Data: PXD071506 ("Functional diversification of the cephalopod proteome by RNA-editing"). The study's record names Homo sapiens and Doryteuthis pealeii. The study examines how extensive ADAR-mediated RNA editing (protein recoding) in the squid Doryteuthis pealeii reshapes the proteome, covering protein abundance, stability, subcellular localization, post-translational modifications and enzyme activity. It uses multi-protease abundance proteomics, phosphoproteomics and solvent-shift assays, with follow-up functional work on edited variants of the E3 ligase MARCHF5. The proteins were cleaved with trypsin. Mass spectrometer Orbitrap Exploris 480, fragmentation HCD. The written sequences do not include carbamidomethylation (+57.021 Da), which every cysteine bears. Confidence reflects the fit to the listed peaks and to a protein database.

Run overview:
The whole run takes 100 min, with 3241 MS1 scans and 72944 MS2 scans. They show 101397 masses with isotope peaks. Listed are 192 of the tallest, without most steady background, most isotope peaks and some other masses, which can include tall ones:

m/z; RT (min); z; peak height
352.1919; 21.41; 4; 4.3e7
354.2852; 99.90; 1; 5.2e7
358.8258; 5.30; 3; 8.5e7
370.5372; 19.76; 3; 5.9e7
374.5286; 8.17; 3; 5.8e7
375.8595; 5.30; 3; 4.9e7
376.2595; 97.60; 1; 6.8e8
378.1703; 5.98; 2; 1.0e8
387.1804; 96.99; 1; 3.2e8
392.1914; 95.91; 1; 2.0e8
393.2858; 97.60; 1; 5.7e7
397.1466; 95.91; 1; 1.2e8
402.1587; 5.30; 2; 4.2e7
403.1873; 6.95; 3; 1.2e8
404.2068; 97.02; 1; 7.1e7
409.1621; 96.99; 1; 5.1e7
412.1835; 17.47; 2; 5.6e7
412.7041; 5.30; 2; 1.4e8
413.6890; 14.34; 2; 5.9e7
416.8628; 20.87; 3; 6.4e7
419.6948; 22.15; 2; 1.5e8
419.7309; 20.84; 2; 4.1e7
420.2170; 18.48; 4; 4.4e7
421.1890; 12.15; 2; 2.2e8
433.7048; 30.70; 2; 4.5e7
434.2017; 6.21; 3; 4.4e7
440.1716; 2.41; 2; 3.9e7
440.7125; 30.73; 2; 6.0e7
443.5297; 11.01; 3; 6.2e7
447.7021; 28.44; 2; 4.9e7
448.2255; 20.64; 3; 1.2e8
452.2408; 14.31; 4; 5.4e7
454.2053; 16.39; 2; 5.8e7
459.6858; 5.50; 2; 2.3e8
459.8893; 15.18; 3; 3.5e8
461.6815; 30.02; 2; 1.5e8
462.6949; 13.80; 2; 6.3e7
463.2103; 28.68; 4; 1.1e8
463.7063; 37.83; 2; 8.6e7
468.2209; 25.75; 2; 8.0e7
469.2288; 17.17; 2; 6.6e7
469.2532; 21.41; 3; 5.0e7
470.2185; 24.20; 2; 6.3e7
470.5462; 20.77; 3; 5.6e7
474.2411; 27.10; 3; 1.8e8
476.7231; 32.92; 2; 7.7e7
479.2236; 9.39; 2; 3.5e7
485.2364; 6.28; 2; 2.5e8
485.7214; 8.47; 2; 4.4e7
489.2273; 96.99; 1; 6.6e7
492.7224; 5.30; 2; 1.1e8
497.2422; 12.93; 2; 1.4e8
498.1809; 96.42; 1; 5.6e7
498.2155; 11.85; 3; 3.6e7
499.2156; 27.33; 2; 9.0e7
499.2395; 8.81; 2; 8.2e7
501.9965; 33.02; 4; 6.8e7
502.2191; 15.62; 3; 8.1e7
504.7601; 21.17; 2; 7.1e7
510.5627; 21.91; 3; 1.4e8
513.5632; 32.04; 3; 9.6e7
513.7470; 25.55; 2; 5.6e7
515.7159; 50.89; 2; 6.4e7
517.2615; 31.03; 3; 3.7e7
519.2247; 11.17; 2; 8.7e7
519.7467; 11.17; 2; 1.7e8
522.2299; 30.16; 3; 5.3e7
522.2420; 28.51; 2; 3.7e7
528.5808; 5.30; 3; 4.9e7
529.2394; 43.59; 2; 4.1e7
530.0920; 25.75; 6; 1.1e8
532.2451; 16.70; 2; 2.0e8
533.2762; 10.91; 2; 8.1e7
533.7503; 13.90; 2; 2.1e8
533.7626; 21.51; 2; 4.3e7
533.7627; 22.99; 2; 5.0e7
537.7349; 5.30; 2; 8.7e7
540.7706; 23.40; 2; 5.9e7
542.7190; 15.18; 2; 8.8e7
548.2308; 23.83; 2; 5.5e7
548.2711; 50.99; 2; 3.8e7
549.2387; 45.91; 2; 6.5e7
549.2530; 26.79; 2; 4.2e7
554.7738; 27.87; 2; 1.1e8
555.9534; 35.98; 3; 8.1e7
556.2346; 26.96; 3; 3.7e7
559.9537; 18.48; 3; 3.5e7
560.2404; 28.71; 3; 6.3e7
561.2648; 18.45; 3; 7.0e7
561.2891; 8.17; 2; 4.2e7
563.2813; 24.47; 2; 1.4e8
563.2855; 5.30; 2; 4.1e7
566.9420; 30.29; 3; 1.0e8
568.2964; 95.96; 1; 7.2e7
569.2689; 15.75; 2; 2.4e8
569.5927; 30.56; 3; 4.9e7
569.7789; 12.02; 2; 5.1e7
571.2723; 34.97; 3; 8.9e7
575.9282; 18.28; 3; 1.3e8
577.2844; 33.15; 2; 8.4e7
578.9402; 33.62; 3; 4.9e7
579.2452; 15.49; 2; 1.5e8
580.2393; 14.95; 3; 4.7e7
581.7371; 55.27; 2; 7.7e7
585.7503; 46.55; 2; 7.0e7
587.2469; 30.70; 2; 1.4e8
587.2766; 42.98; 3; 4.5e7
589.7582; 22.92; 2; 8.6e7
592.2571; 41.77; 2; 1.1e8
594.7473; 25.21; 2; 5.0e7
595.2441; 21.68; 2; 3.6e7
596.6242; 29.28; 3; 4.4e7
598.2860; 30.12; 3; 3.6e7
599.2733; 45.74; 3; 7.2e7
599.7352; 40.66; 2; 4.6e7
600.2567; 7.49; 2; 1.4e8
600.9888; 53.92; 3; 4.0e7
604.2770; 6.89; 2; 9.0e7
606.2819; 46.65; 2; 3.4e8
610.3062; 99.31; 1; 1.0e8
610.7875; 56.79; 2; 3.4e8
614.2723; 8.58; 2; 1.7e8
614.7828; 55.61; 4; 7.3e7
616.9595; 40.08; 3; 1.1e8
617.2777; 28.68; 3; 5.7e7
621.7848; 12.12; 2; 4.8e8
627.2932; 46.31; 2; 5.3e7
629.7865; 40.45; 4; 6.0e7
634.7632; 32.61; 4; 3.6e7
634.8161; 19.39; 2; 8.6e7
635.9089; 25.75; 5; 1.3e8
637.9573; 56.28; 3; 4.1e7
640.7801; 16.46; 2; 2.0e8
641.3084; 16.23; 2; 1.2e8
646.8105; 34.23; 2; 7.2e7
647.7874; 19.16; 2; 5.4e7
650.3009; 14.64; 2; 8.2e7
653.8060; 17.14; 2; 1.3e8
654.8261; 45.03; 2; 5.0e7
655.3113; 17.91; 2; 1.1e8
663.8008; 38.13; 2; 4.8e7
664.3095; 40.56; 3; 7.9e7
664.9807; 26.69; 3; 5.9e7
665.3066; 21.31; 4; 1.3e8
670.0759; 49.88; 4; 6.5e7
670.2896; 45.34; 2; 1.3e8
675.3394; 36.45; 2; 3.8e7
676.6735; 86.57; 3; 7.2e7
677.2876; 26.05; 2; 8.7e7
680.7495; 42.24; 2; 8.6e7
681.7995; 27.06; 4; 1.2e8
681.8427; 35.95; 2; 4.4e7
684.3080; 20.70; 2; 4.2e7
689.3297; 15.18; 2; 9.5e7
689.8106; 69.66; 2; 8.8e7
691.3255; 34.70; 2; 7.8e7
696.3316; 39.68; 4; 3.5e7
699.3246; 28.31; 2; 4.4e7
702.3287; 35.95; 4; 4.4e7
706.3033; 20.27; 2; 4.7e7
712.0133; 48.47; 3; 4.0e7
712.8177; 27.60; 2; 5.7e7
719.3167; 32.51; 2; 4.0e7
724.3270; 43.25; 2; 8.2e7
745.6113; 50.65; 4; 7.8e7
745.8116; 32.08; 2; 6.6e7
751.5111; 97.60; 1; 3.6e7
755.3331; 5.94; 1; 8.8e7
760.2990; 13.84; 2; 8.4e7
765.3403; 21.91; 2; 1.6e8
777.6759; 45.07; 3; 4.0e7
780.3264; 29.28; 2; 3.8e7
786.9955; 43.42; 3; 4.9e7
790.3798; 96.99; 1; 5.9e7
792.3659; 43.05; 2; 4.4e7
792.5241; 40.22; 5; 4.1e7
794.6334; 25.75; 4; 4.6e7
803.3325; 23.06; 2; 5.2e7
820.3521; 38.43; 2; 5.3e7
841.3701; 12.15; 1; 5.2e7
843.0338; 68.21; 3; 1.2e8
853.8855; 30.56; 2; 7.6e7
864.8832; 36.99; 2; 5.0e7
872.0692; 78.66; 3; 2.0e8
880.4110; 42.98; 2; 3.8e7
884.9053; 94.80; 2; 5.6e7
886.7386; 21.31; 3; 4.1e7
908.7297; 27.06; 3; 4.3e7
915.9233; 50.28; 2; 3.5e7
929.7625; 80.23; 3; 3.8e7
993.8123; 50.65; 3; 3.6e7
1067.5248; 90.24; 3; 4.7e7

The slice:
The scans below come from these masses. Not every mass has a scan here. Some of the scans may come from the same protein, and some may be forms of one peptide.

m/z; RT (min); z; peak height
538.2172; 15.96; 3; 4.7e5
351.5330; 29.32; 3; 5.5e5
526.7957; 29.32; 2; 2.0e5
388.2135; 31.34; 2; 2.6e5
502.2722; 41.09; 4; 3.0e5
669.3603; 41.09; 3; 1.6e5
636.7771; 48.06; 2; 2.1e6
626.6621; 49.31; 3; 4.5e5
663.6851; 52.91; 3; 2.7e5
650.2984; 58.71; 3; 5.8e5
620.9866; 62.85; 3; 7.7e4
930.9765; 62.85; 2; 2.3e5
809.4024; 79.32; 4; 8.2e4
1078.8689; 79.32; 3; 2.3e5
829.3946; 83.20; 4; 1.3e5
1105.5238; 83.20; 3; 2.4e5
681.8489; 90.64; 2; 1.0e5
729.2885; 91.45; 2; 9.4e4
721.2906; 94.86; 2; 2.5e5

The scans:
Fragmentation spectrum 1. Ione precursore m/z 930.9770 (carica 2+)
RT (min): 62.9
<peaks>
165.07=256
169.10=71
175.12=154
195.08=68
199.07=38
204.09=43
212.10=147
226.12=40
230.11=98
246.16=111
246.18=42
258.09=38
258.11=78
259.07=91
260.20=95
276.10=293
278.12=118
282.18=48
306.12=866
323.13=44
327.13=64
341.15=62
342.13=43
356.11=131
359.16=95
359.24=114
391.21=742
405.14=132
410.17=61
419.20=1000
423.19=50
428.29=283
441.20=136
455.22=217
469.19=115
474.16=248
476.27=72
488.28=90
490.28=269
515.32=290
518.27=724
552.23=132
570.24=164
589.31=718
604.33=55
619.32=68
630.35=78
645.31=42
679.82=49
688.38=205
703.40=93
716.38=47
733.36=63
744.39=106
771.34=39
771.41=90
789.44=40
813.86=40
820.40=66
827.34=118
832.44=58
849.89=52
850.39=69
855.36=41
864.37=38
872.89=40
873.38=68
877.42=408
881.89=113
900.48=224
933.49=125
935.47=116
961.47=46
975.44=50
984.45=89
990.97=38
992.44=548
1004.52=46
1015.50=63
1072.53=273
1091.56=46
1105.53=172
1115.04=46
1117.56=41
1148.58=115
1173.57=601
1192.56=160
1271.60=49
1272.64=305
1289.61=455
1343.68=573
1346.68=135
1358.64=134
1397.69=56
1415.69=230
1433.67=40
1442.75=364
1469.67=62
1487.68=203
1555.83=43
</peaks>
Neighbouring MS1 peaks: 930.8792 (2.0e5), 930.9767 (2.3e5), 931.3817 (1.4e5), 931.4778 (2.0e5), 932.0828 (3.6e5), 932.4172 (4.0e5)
Plausible peptides:
- [-17.0265]-QGHIVAVTGDGVNDSPALK | almost certain, 99%
Protein: Sodium/potassium-transporting ATPase subunit alpha (A4LAB2, Doryteuthis pealeii)
Peak identities: b4 at 419.20 | b3 at 306.12 | a4 at 391.21 | b5 at 518.27 | b6 at 589.31 | y12 at 1173.57 | y14 at 1343.68 | y15 at 1442.75 | y13 at 1272.64 | y5 at 515.32 | y4 at 428.29 | y11 at 1072.53 | a5 at 490.28 | y9 at 900.48 | b7 at 688.38 | a3 at 278.12 | y7 at 744.39 | y2 at 260.20 | b8-H2O at 771.41 | y6 at 630.35 | internal-PA at 169.10 | y10 at 1015.50 | internal-PAL at 282.18 | b10 at 961.47 | y16 at 1555.83 | b12 at 1117.56 | b15 at 1433.67

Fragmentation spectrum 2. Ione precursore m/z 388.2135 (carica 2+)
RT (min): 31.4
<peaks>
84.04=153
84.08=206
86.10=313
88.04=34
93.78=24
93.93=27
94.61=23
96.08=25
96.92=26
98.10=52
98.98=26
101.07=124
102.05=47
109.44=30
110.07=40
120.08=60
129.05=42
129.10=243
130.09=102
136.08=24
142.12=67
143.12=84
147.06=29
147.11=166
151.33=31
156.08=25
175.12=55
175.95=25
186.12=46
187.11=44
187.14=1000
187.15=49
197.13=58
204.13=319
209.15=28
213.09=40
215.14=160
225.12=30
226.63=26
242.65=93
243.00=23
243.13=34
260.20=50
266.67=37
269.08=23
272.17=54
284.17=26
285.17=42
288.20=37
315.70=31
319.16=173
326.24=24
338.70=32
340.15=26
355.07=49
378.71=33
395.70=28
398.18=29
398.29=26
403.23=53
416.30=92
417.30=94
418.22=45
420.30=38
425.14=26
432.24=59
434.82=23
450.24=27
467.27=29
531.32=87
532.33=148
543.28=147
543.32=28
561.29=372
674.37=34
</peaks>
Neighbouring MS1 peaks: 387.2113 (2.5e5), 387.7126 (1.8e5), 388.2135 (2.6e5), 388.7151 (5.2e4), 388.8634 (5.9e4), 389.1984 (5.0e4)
Plausible peptides:
- TIELDGK | highly likely, 95%
Protein: Ras-related protein Rab-1A (RAB1A, P62820, Homo sapiens) (or a close relative)
Peak identities: a2 at 187.14 | y5 at 561.29 | y2 at 204.13 | immonium L/I at 86.10 | y1-H2O at 129.10 | immonium K-NH3 at 84.08 | y3 at 319.16 | y1 at 147.11 | b2 at 215.14 | immonium E-H2O at 84.04 | y5-H2O at 543.28 | y1-NH3 at 130.09 | y4 at 432.24 | b2-H2O at 197.13 | immonium E at 102.05 | y2-H2O at 186.12 | y2-NH3 at 187.11 | y6 at 674.37 | internal-IE at 243.13 | immonium D at 88.04 | internal-IE-H2O at 225.12

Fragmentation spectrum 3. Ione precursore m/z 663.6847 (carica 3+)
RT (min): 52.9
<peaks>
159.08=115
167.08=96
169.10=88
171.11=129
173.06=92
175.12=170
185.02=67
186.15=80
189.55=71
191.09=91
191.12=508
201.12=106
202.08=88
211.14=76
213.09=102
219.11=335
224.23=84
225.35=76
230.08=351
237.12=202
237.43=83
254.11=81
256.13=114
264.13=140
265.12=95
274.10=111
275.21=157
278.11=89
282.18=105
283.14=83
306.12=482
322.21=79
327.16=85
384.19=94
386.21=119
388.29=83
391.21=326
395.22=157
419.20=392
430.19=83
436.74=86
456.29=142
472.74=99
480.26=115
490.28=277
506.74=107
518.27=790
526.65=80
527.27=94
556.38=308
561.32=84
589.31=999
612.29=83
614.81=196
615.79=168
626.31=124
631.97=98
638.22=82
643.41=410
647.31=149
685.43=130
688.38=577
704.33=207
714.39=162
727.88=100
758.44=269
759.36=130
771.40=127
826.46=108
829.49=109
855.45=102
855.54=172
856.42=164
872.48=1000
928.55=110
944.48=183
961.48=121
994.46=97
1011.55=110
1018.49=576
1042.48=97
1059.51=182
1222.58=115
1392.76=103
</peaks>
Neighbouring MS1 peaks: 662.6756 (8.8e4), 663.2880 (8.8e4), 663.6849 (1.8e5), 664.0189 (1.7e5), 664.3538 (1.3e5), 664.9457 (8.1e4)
Compared with scan 1, the neutral mass is about 128.09 Da heavier. Shared peaks include that scan's b3, b4, b5, b6, b7 and b10. Moved by the same mass: scan 1's y2 to 388.29 (y3 here), y4 to 556.38 (y5 here), y5 to 643.41 (y6 here), y6 to 758.44 (y7 here), y7 to 872.48 (y8 here).
Plausible peptides:
- [-17.0265]-QGHIVAVTGDGVNDSPALKK | almost certain, 99%
Protein: Sodium/potassium-transporting ATPase subunit alpha (A4LAB2, Doryteuthis pealeii)
Peak identities: y8 at 872.48 | b6 at 589.31 | b5 at 518.27 | b7 at 688.38 | b11 at 1018.49 | b3 at 306.12 | y6 at 643.41 | b4 at 419.20 | internal-ND at 230.08 | a4 at 391.21 | y5 at 556.38 | a5 at 490.28 | y7 at 758.44 | y2 at 275.21 | b8++ at 395.22 | internal-VA at 171.11 | b10 at 961.48 | b8-H2O++ at 386.21 | internal-TG at 159.08 | internal-SPA at 256.13 | internal-TGD at 274.10 | y10-NH3 at 1011.55 | internal-VT at 201.12 | internal-PAL at 282.18 | y8-NH3 at 855.45 | internal-GD at 173.06 | internal-ND-CO at 202.08 | internal-PA at 169.10 | y8++ at 436.74 | y3 at 388.29 | y6++ at 322.21

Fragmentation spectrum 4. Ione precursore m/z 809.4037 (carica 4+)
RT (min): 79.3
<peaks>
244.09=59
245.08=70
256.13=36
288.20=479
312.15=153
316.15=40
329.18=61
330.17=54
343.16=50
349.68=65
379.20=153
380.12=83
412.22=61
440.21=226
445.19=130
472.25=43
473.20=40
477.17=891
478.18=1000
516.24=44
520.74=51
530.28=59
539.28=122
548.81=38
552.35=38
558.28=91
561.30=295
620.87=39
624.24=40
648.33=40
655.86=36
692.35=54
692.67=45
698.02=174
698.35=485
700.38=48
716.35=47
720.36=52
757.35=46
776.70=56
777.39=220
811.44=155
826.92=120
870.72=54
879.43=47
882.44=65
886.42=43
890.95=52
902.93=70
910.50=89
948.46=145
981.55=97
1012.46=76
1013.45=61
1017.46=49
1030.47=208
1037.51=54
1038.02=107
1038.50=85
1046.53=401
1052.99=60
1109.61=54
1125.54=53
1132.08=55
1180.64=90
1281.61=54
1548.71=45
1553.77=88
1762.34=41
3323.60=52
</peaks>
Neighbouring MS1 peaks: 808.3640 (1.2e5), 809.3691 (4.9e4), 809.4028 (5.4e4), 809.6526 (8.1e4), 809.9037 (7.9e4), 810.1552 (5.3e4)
Plausible peptides:
- TVEDISAEQGIPVDQVNSGDAGAAVIHGTDLR | almost certain, 99%
Protein: Sodium/potassium-transporting ATPase subunit alpha (A4LAB2, Doryteuthis pealeii)
Peak identities: y6 at 698.35 | y2 at 288.20 | y21++ at 1046.53 | y5 at 561.30 | internal-PVDQ at 440.21 | y16++ at 777.39 | b10 at 1030.47 | y21+++ at 698.02 | y7 at 811.44 | b3-H2O at 312.15 | y19++ at 948.46 | b4 at 445.19 | internal-PVDQV at 539.28 | y17++ at 826.92 | y21-NH3++ at 1038.02 | y9 at 981.55 | b5 at 558.28 | y12 at 1180.64 | y8 at 910.50 | y16 at 1553.77 | b10-H2O at 1012.46 | internal-ED at 245.08 | y6++ at 349.68 | y18-NH3++ at 882.44 | b10-NH3 at 1013.45 | internal-DQ at 244.09 | a5 at 530.28 | y11 at 1109.61 | b3 at 330.17 | y21-H2O++ at 1037.51 | b11-H2O at 1125.54 | y18++ at 890.95 | y15++ at 720.36 | internal-VDQ at 343.16 | b7 at 716.35 | internal-DIS at 316.15

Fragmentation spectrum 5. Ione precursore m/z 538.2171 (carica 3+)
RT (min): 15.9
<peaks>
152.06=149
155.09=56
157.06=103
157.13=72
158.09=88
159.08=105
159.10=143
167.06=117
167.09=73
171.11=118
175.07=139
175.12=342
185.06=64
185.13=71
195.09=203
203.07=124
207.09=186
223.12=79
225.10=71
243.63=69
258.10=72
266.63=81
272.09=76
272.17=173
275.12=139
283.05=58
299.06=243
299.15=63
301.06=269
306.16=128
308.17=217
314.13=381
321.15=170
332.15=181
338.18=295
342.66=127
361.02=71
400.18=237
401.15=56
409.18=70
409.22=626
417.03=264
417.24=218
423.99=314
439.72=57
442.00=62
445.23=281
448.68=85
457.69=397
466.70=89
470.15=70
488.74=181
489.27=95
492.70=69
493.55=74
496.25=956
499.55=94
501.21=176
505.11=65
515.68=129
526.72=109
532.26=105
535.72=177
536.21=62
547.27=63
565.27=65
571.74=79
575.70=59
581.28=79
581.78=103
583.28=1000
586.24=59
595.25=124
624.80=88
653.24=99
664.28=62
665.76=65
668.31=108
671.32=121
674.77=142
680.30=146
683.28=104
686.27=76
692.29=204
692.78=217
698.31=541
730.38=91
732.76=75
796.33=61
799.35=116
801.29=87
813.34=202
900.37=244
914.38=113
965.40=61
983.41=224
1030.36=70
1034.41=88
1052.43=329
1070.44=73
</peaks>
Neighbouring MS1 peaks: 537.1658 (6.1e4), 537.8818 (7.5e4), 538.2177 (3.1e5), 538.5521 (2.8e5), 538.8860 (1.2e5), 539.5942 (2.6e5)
Plausible peptides:
- IGHHST[+79.9663]SDDSSAYR | more likely than not, 75%
- IGHHSTS[+79.9663]DDSSAYR | less likely, 20%
The site of the modification is ambiguous.
Protein: 2-oxoisovalerate dehydrogenase subunit alpha, mitochondrial (BCKDHA, P12694, Homo sapiens)
Peak identities (first sequence): y5 at 583.28 | y4 at 496.25 | y3 at 409.22 | y6 at 698.31 | y1 at 175.12 | y2 at 338.18 | b4 at 445.23 | y8 at 900.37 | y9-H3PO4 at 983.41 | a4 at 417.24 | b3 at 308.17 | internal-GH at 195.09 | y7 at 813.34 | internal-HS-H2O at 207.09 | internal-GHH at 332.15 | y10-H3PO4++ at 535.72 | y2-NH3 at 321.15 | y6-H2O at 680.30 | internal-SS at 175.07 | internal-HH at 275.12 | b9++ at 515.68 | internal-SD at 203.07 | b2 at 171.11 | b5 at 532.26 | internal-SA at 159.08 | internal-SS-H2O at 157.06 | y11++ at 653.24 | b9-H3PO4++ at 466.70 | y1-NH3 at 158.09 | b5++ at 266.63 | b4++ at 223.12 | internal-GH-CO at 167.09 | y10-H3PO4 at 1070.44 | internal-HS at 225.10 | b8-H3PO4++ at 409.18 | b9 at 1030.36 | y5-H2O at 565.27 | internal-SD-H2O at 185.06

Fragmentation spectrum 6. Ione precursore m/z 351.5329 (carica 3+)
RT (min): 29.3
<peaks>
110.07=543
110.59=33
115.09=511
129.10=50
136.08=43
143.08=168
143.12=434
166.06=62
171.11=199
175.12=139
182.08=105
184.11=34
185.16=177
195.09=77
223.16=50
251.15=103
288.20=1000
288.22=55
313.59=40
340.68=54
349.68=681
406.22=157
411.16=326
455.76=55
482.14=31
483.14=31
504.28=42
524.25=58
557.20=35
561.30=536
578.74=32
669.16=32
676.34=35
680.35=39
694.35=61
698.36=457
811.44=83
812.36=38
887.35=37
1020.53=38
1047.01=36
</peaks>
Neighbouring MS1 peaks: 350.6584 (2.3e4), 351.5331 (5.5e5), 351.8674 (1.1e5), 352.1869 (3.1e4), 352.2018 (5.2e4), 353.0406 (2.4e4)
Compared with scan 4, this peptide measures about 2182.01 Da lighter. Shared peaks include that scan's y2, y5, y6, y6++ and y7.
Plausible peptides:
- AAVIHGTDLR | almost certain, 99%
Protein: Sodium/potassium-transporting ATPase subunit alpha (A4LAB2, Doryteuthis pealeii)
Peak identities: y2 at 288.20 | y6++ at 349.68 | immonium H at 110.07 | y5 at 561.30 | a2 at 115.09 | y6 at 698.36 | internal-AV-CO at 143.12 | internal-HGTD at 411.16 | internal-AV at 171.11 | b2 at 143.08 | y7++ at 406.22 | y1 at 175.12 | internal-IH at 251.15 | y7 at 811.44 | internal-HG at 195.09 | y8++ at 455.76 | y6-H2O++ at 340.68 | internal-IH-CO at 223.16 | y4 at 504.28 | y6-H2O at 680.35

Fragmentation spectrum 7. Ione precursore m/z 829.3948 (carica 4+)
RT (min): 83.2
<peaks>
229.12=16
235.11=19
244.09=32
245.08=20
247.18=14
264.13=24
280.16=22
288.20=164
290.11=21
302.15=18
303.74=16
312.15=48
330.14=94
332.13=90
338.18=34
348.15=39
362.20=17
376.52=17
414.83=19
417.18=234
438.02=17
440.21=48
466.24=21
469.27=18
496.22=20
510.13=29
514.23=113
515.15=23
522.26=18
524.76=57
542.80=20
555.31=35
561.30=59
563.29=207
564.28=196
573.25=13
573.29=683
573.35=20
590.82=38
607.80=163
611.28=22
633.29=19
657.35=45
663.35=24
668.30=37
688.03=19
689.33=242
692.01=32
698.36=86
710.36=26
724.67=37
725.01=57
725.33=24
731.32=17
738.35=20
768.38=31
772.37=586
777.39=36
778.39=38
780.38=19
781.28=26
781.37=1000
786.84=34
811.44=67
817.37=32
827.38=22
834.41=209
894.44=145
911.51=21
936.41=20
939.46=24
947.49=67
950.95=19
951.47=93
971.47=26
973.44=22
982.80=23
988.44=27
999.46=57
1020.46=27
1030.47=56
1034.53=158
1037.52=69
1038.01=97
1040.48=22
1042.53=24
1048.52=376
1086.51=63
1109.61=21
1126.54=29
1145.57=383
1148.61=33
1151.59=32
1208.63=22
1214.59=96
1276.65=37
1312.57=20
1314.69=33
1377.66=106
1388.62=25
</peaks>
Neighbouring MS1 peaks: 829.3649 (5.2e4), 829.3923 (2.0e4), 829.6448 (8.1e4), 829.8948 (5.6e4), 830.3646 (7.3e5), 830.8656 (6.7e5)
Relative to scan 4, the neutral mass is about 79.96 Da heavier. Shared peaks include that scan's b10, y2, y5, y6, y7 and y11. Shifted by that mass, divided by the ion's charge: scan 4's y16++ to 817.37, y19++ to 988.44, y21++ to 1086.51, y21+++ to 724.67.
Plausible peptides:
- TVEDISAEQGIPVDQVNS[+79.9663]GDAGAAVIHGTDLR | highly likely, 90%
Protein: Sodium/potassium-transporting ATPase subunit alpha (A4LAB2, Doryteuthis pealeii)
Peak identities: y23+++ at 781.37 | y2 at 288.20 | b27++ at 1377.66 | y21-H3PO4++ isotope at 1038.01 | y6 at 698.36 | y21-H3PO4++ at 1037.52 | y7 at 811.44 | y21++ at 1086.51 | y5 at 561.30 | y21+++ isotope at 725.01 | b10 at 1030.47 | b3-H2O at 312.15 | internal-PVDQ at 440.21 | y12++ at 590.82 | y21+++ at 724.67 | y11++ at 555.31 | internal-GDA at 244.09 | y16++ at 817.37 | y16-H3PO4++ at 768.38 | b11-NH3 at 1126.54 | y19++ at 988.44 | y19-H3PO4++ at 939.46 | b9 at 973.44 | b8-H2O at 827.38 | y11 at 1109.61

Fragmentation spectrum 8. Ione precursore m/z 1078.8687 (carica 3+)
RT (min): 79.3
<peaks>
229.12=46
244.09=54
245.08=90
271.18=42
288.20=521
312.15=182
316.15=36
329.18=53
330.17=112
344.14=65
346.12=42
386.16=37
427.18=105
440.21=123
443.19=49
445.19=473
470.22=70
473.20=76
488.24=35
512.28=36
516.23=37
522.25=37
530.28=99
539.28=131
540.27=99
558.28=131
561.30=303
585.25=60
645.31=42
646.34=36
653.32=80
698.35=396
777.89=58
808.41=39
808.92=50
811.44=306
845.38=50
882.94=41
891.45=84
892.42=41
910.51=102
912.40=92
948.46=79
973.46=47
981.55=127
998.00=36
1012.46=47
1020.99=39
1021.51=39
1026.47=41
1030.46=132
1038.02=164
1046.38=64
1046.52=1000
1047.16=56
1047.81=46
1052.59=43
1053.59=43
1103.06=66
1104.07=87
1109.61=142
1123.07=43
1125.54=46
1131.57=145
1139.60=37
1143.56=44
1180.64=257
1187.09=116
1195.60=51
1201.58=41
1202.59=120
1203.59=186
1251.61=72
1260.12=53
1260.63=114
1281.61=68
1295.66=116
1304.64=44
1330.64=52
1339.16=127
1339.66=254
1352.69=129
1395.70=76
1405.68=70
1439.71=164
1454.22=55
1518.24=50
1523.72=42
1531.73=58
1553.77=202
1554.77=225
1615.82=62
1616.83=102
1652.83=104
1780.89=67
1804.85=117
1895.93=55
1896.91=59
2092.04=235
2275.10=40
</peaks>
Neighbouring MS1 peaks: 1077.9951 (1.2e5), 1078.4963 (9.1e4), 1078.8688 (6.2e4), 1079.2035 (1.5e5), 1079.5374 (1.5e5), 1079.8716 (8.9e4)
Same neutral mass as scan 4, at another charge and at about the same time. Shared peaks include that scan's y7, y8, y9, y11, y12, y16, y19++ and y21++.
Plausible peptides:
- TVEDISAEQGIPVDQVNSGDAGAAVIHGTDLR | almost certain, 99%
Protein: Sodium/potassium-transporting ATPase subunit alpha (A4LAB2, Doryteuthis pealeii)
Peak identities: y21++ at 1046.52 | y2 at 288.20 | b4 at 445.19 | y6 at 698.35 | y7 at 811.44 | y5 at 561.30 | y12 at 1180.64 | b13 at 1339.66 | y21 at 2092.04 | y16 isotope at 1554.77 | y16 at 1553.77 | b3-H2O at 312.15 | y15 at 1439.71 | y21-NH3++ at 1038.02 | y23++ at 1131.57 | y11 at 1109.61 | b10 at 1030.46 | internal-PVDQV at 539.28 | b5 at 558.28 | y14 at 1352.69 | y27++ at 1339.16 | y9 at 981.55 | internal-PVDQ at 440.21 | y13 at 1295.66 | y24-NH3++ at 1187.09 | b3 at 330.17 | b4-H2O at 427.18 | y17 at 1652.83 | y8 at 910.51 | a5 at 530.28 | b5-H2O at 540.27 | internal-ED at 245.08 | internal-PVDQVN at 653.32 | y19++ at 948.46 | y28++ at 1395.70 | y25-NH3++ at 1251.61 | y18 at 1780.89 | y22++ at 1103.06 | internal-VED at 344.14 | y19 at 1895.93 | internal-DQ at 244.09 | y25++ at 1260.12 | y27-NH3++ at 1330.64 | y24++ at 1195.60 | b8 at 845.38 | b9 at 973.46 | b10-H2O at 1012.46 | b11-H2O at 1125.54 | internal-VE at 229.12 | b11 at 1143.56 | y10 isotope at 1053.59 | y10 at 1052.59 | y23-NH3++ at 1123.07 | y2-NH3 at 271.18 | b6 at 645.31 | internal-DIS at 316.15 | y20++ at 998.00

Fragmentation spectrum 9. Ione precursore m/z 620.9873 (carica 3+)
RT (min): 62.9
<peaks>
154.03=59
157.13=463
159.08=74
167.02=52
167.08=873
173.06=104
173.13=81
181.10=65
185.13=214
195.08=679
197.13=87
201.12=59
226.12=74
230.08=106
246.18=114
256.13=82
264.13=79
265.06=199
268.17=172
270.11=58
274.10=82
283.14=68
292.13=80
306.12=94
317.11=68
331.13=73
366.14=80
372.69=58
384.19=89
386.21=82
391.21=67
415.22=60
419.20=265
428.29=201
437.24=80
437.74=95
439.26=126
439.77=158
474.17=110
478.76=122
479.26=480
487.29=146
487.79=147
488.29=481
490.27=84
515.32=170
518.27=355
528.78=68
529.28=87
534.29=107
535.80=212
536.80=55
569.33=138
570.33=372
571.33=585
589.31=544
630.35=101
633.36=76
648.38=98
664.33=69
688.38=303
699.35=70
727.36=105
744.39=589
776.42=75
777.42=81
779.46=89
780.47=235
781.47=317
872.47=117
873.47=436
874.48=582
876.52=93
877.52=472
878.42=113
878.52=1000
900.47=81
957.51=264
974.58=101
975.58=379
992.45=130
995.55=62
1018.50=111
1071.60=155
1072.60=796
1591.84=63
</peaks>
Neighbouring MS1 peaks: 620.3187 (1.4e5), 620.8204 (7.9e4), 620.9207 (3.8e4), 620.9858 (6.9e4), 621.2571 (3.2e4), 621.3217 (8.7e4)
Same neutral mass as scan 1, in a different charge state and at about the same time. The peaks in common include that scan's b5, b6, b7, y4, y5, y6, y7 and y9.
Plausible peptides:
- [-17.0265]-QGHIVAVTGDGVNDSPALK | almost certain, 99%
Protein: Sodium/potassium-transporting ATPase subunit alpha (A4LAB2, Doryteuthis pealeii)
Peak identities: y7 at 744.39 | b6 at 589.31 | b5 at 518.27 | b7 at 688.38 | b4 at 419.20 | y4 at 428.29 | y5 at 515.32 | b11 at 1018.50 | y7-NH3 at 727.36 | y6 at 630.35 | b3 at 306.12 | a5 at 490.27 | b8-H2O++ at 386.21 | y9 at 900.47 | a4 at 391.21 | y7++ at 372.69

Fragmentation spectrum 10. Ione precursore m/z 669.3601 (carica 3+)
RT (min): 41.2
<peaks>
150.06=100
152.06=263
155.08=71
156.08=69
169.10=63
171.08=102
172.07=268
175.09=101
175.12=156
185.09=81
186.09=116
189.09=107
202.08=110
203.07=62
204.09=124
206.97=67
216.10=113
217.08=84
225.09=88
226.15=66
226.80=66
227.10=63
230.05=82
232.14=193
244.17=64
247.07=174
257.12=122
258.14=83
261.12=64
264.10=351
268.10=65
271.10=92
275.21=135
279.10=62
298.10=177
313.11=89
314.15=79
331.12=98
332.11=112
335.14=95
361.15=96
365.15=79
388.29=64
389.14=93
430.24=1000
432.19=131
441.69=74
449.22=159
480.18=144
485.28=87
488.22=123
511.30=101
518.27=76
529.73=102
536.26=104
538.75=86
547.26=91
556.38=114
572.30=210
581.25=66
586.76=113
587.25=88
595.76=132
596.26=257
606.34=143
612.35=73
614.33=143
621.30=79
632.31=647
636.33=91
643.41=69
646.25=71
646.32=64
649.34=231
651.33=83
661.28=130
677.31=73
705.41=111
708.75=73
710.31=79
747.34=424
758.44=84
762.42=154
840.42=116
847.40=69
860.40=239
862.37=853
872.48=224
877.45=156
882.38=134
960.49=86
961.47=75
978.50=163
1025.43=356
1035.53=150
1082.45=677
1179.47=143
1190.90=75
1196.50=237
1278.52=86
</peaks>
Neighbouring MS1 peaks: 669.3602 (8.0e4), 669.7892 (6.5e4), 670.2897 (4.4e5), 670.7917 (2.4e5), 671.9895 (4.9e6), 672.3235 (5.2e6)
Against scan 3, the neutral mass is about 17.03 Da heavier. The peaks in common include scan 3's y2, y3, y5, y6, y7 and y8. Moved by the same mass: that scan's b6 to 606.34, b7 to 705.41, b10 to 978.50, b11 to 1035.53.
Plausible peptides:
- QGHIVAVTGDGVNDSPALKK | highly likely, 90%
Protein: Sodium/potassium-transporting ATPase subunit alpha (A4LAB2, Doryteuthis pealeii)
Peak identities: y8 at 872.48 | y11++ at 572.30 | b10 at 978.50 | b11 at 1035.53 | b6 at 606.34 | y2 at 275.21 | b2 at 186.09 | y5 at 556.38 | b7 at 705.41 | b10-H2O at 960.49 | y7 at 758.44 | y13++ at 651.33 | b11++ at 518.27 | b10-NH3 at 961.47 | y6 at 643.41 | y3 at 388.29

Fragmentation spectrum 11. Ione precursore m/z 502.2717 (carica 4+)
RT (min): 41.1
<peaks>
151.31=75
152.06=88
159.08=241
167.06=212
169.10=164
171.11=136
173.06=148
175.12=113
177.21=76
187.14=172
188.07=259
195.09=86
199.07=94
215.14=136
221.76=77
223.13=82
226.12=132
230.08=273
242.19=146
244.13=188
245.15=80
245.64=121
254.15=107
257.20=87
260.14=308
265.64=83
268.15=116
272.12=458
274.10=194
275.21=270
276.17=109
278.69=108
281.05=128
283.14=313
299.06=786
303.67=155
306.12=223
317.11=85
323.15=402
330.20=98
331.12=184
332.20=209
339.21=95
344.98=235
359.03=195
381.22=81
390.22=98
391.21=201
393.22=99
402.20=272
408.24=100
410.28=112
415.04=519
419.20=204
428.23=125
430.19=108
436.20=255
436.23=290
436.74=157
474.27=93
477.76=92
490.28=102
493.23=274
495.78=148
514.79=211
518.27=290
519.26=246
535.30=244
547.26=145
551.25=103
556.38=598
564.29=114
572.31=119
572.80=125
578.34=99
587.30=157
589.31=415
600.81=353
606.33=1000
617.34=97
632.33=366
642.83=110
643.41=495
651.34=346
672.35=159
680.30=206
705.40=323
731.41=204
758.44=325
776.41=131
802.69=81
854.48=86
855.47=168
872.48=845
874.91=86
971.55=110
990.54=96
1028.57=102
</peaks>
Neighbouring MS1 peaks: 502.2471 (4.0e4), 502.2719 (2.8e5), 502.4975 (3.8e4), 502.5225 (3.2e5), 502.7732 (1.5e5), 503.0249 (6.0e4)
Same neutral mass as scan 10, in a different charge state and at about the same time. Recurring here: that scan's b7, y2, y5, y6, y7, y8, y11++ and y13++.
Plausible peptides:
- QGHIVAVTGDGVNDSPALKK | almost certain, 98%
Protein: Sodium/potassium-transporting ATPase subunit alpha (A4LAB2, Doryteuthis pealeii)
Peak identities: b6 at 606.33 | y8 at 872.48 | y5 at 556.38 | y6 at 643.41 | internal-DGV at 272.12 | b6-NH3 at 589.31 | b3 at 323.15 | y12++ at 600.81 | y13++ at 651.34 | y7 at 758.44 | b7 at 705.40 | b4 at 436.23 | internal-ND at 230.08 | y2 at 275.21 | b5 at 535.30 | internal-TG at 159.08 | b3-NH3 at 306.12 | y10++ at 514.79 | b4-NH3 at 419.20 | internal-TGD at 274.10 | internal-TGDG at 331.12 | y8-NH3 at 855.47 | internal-PA at 169.10 | y8++ at 436.74 | b6++ at 303.67 | internal-GD at 173.06 | internal-LK at 242.19 | internal-VA at 171.11 | y8-NH3++ at 428.23 | y11++ isotope at 572.80 | y11++ at 572.31 | b5++ at 268.15 | internal-PALK at 410.28 | y13-NH3++ at 642.83 | y9 at 971.55 | y5++ at 278.69 | y10 at 1028.57 | a4 at 408.24 | a6 at 578.34 | y9-NH3++ at 477.76 | y2-H2O at 257.20 | internal-GH at 195.09 | y8-H2O at 854.48 | internal-NDS at 317.11

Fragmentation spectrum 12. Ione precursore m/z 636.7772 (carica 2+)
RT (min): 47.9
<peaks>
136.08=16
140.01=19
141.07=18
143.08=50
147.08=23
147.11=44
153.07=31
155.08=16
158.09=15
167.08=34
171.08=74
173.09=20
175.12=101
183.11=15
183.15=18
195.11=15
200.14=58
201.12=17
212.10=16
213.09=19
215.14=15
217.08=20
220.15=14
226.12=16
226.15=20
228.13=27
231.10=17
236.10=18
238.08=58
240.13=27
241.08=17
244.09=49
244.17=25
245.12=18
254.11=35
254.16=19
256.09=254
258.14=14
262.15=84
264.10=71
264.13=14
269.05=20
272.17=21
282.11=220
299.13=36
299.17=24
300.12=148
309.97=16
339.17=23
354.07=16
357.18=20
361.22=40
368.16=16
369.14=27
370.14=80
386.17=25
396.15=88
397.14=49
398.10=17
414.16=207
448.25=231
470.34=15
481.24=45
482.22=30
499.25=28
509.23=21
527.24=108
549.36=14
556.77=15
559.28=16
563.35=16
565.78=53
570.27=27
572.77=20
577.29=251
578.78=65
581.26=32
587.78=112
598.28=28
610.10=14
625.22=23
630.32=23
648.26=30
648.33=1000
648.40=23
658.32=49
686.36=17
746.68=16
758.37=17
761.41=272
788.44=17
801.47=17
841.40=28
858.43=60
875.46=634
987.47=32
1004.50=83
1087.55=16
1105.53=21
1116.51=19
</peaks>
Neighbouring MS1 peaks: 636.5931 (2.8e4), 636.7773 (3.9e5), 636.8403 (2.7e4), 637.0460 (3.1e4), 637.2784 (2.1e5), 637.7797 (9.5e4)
Plausible peptides:
- S[+79.9663]TQDLSEGISR | about even, 55%
- ST[+79.9663]QDLSEGISR | about even, 40%
The site of the modification is ambiguous.
Protein: A-kinase anchor protein 5 (AKAP5, P24588, Homo sapiens)
Peak identities (first sequence): y6 at 648.33 | y7 at 761.41 | b4-H3PO4 at 414.16 | precursor-H3PO4++ at 587.78 | b5-H3PO4 at 527.24 | y1 at 175.12 | y2 at 262.15 | y9 at 1004.50 | b2-H3PO4 at 171.08 | y8-H2O at 858.43 | b3-H3PO4 at 299.13 | y9-NH3 at 987.47 | internal-GIS-H2O at 240.13 | y6-H2O at 630.32 | b5 at 625.22 | internal-QDL at 357.18 | b2 at 269.05 | a1 at 140.01 | y2-NH3 at 245.12 | y1-NH3 at 158.09 | internal-GIS at 258.14

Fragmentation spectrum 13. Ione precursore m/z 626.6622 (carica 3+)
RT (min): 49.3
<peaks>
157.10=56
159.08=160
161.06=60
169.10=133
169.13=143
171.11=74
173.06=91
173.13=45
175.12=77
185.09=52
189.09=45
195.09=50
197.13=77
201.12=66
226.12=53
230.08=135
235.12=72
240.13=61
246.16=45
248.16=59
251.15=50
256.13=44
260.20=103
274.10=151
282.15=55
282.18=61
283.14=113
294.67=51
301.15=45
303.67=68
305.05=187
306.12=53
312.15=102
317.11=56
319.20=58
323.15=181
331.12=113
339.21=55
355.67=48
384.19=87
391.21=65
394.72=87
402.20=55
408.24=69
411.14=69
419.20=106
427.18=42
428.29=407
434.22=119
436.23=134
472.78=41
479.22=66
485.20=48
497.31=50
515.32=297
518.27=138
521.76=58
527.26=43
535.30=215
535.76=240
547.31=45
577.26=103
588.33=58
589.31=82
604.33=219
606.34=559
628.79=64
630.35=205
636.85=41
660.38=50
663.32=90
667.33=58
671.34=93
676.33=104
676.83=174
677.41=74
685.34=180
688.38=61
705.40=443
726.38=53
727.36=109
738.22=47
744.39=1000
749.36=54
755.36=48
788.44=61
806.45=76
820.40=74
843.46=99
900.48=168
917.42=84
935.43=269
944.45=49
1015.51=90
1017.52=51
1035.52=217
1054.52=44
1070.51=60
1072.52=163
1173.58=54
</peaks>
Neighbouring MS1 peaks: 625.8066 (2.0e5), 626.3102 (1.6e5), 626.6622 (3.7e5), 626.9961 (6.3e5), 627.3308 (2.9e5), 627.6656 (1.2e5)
Against scan 9, the neutral mass is about 17.02 Da heavier. Recurring here: that scan's y4, y5, y6, y7 and y9. Moved by the same mass: that scan's b3 to 323.15, b4 to 436.23, b5 to 535.30, b6 to 606.34, b7 to 705.40.
Plausible peptides:
- QGHIVAVTGDGVNDSPALK | almost certain, 99%
Protein: Sodium/potassium-transporting ATPase subunit alpha (A4LAB2, Doryteuthis pealeii)
Peak identities: y7 at 744.39 | b6 at 606.34 | b7 at 705.40 | y4 at 428.29 | y5 at 515.32 | b11 at 1035.52 | b5 at 535.30 | y6 at 630.35 | b3 at 323.15 | y9 at 900.48 | y11 at 1072.52 | internal-TG at 159.08 | internal-TGD at 274.10 | b11++ at 518.27 | internal-ND at 230.08 | b4 at 436.23 | internal-PA at 169.10 | internal-TGDG at 331.12 | y7-NH3 at 727.36 | b4-NH3 at 419.20 | y2 at 260.20 | y8 at 843.46 | internal-GD at 173.06 | y10 at 1015.51 | b8-H2O++ at 394.72 | b6-NH3 at 589.31 | b8 at 806.45 | internal-VA at 171.11 | a7 at 677.41 | a4 at 408.24 | b6++ at 303.67 | internal-VT at 201.12 | b8-H2O at 788.44 | internal-PAL at 282.18 | b7-NH3 at 688.38 | b6-H2O at 588.33 | internal-GV at 157.10 | internal-NDS at 317.11 | y12 at 1173.58 | b3-NH3 at 306.12 | y7-H2O at 726.38 | internal-SP at 185.09 | b11-H2O at 1017.52 | b6-H2O++ at 294.67 | internal-GH at 195.09 | y5-H2O at 497.31 | internal-HI at 251.15 | internal-VT-CO at 173.13 | internal-SPA at 256.13 | y11-H2O at 1054.52

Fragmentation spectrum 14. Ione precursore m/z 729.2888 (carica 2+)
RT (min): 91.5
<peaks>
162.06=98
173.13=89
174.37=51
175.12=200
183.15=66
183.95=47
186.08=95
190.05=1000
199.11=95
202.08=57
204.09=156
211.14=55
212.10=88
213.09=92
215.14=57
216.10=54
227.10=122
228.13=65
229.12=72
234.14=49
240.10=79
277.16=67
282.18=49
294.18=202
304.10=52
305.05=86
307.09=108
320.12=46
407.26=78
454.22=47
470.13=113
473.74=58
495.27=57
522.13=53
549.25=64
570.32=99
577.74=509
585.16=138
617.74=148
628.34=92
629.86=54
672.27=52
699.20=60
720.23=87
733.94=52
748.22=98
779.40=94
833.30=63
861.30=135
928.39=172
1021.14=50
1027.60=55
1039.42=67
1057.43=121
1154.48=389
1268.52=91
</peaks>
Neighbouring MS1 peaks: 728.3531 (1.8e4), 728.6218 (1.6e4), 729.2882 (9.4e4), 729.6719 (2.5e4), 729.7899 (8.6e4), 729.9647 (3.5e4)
Plausible peptides:
- [+42.0106]-M[+15.9949]NPEY[+79.9663]DYLFK | highly likely, 90%
- [+42.0106]-M[+15.9949]NPEYDY[+79.9663]LFK | less likely, 5%
The site of the modification is ambiguous.
Protein: Ras-related protein Rab-1A (RAB1A, P62820, Homo sapiens) (or a close relative)
Peak identities (first sequence): b1 at 190.05 | y8++ at 577.74 | y8 at 1154.48 | y2 at 294.18 | y6 at 928.39 | internal-PEY[+79.9663]D at 585.16 | internal-PEY[+79.9663]DYL at 861.30 | internal-PE at 227.10 | y7 at 1057.43 | internal-PEY[+79.9663] at 470.13 | y4 at 570.32 | internal-PEY[+79.9663]DY at 748.22 | a1 at 162.06 | internal-PE-CO at 199.11 | y9 at 1268.52 | internal-NP at 212.10 | b2-CH4SO at 240.10 | y3 at 407.26 | y7-H2O at 1039.42 | y2-NH3 at 277.16 | b2 at 304.10

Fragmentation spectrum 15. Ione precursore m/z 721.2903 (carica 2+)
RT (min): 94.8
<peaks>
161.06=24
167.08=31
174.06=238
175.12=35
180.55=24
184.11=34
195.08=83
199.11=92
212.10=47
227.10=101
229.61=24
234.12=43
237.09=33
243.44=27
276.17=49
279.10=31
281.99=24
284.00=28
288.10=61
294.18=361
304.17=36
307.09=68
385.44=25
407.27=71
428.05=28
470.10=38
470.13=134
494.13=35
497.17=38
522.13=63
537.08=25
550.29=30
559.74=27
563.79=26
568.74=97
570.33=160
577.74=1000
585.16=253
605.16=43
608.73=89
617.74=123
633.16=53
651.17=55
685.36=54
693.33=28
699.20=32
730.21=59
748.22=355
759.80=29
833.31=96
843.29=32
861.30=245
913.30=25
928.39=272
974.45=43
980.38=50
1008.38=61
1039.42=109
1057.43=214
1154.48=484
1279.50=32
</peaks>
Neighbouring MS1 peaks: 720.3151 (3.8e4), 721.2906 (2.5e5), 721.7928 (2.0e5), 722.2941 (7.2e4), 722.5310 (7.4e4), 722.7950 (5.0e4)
Against scan 14, the neutral mass is about 16.00 Da lighter. Recurring here: scan 14's y2, y3, y4, y6, y7, y8 and y8++. Shifted by that mass: scan 14's b1 to 174.06, b2 to 288.10.
Plausible peptides:
- [+42.0106]-MNPEY[+79.9663]DYLFK | almost certain, 99%
Protein: Ras-related protein Rab-1A (RAB1A, P62820, Homo sapiens) (or a close relative)
Peak identities: y8++ at 577.74 | y8 at 1154.48 | y2 at 294.18 | internal-PEY[+79.9663]DY at 748.22 | y6 at 928.39 | internal-PEY[+79.9663]D at 585.16 | internal-PEY[+79.9663]DYL at 861.30 | b1 at 174.06 | y7 at 1057.43 | y4 at 570.33 | internal-PEY[+79.9663] at 470.13 | y7-H2O at 1039.42 | internal-PE at 227.10 | y8-H2O++ at 568.74 | internal-PE-CO at 199.11 | y3 at 407.27 | internal-Y[+79.9663]DY at 522.13 | b2 at 288.10 | internal-EY[+79.9663]DY at 651.17 | y5 at 685.36 | y2-H2O at 276.17 | internal-NP at 212.10 | b4-NH3 at 497.17 | internal-NP-CO at 184.11 | internal-DY at 279.10

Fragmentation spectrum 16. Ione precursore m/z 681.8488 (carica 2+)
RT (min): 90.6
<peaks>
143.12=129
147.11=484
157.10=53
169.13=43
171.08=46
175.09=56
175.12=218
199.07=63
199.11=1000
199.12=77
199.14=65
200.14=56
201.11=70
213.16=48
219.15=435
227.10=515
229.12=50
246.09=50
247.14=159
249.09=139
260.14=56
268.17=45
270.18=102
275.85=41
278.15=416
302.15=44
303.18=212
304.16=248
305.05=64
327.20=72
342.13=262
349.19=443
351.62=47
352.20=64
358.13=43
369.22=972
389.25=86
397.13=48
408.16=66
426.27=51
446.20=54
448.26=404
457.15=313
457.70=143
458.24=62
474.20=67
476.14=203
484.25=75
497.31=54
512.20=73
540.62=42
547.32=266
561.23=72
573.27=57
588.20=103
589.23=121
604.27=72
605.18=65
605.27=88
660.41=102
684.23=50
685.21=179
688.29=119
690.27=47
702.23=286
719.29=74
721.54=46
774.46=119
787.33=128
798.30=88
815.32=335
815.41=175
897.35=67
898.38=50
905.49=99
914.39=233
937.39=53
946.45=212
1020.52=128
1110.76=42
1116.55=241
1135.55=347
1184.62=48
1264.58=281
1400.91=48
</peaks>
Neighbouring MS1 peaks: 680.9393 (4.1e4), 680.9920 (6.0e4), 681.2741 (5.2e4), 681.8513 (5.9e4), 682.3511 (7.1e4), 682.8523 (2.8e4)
Plausible peptides:
- FVGLMSMIDPPR | highly likely, 90%
Protein: Sodium/potassium-transporting ATPase subunit alpha (A4LAB2, Doryteuthis pealeii) (or a close relative)
Peak identities: y3 at 369.22 | a2 at 219.15 | b3 at 304.16 | y10 at 1116.55 | y1 at 175.12 | y8 at 946.45 | y7 at 815.41 | b2 at 247.14 | internal-VGL at 270.18 | y4 at 484.25 | y3-NH3 at 352.20 | internal-GLM at 302.15

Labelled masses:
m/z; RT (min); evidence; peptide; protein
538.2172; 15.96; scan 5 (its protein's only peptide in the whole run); IGHHST[+79.9663]SDDSSAYR (site uncertain); BCKDHA (rests on one peptide)
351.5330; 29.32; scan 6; AAVIHGTDLR; Sodium/potassium-transporting ATPase subunit alpha (A4LAB2)
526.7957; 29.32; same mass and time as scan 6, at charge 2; AAVIHGTDLR; Sodium/potassium-transporting ATPase subunit alpha (A4LAB2)
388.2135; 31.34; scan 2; TIELDGK; RAB1A (or a close relative)
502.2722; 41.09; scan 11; QGHIVAVTGDGVNDSPALKK; Sodium/potassium-transporting ATPase subunit alpha (A4LAB2)
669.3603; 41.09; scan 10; QGHIVAVTGDGVNDSPALKK; Sodium/potassium-transporting ATPase subunit alpha (A4LAB2)
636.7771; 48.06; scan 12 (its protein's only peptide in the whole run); S[+79.9663]TQDLSEGISR (site uncertain); AKAP5 (rests on one peptide)
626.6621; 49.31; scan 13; QGHIVAVTGDGVNDSPALK; Sodium/potassium-transporting ATPase subunit alpha (A4LAB2)
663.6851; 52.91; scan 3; [-17.0265]-QGHIVAVTGDGVNDSPALKK; Sodium/potassium-transporting ATPase subunit alpha (A4LAB2)
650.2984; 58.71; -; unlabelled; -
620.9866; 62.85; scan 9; [-17.0265]-QGHIVAVTGDGVNDSPALK; Sodium/potassium-transporting ATPase subunit alpha (A4LAB2)
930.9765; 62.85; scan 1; [-17.0265]-QGHIVAVTGDGVNDSPALK; Sodium/potassium-transporting ATPase subunit alpha (A4LAB2)
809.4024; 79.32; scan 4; TVEDISAEQGIPVDQVNSGDAGAAVIHGTDLR; Sodium/potassium-transporting ATPase subunit alpha (A4LAB2)
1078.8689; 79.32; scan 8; TVEDISAEQGIPVDQVNSGDAGAAVIHGTDLR; Sodium/potassium-transporting ATPase subunit alpha (A4LAB2)
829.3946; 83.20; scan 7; TVEDISAEQGIPVDQVNS[+79.9663]GDAGAAVIHGTDLR; Sodium/potassium-transporting ATPase subunit alpha (A4LAB2)
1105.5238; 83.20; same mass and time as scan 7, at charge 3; TVEDISAEQGIPVDQVNS[+79.9663]GDAGAAVIHGTDLR; Sodium/potassium-transporting ATPase subunit alpha (A4LAB2)
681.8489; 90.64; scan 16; FVGLMSMIDPPR; Sodium/potassium-transporting ATPase subunit alpha (A4LAB2) (or a close relative)
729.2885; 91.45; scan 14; [+42.0106]-M[+15.9949]NPEY[+79.9663]DYLFK (site uncertain); RAB1A (or a close relative)
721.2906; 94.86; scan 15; [+42.0106]-MNPEY[+79.9663]DYLFK; RAB1A (or a close relative)

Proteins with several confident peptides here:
- Scans 1, 3, 4, 6, 7, 8, 9, 10, 11, 13 and 16: 5 peptides of Sodium/potassium-transporting ATPase subunit alpha (A4LAB2, Doryteuthis pealeii). These scans cover residues 590-601, 645-676 and 713-732 of its 1028 residues. 1 of the peptides could also come from a close relative.
- Scans 2, 14 and 15: 2 peptides of Ras-related protein Rab-1A (RAB1A, P62820, Homo sapiens). These scans cover residues 4-13 and 52-58 of its 205 residues. Each could also come from a close relative.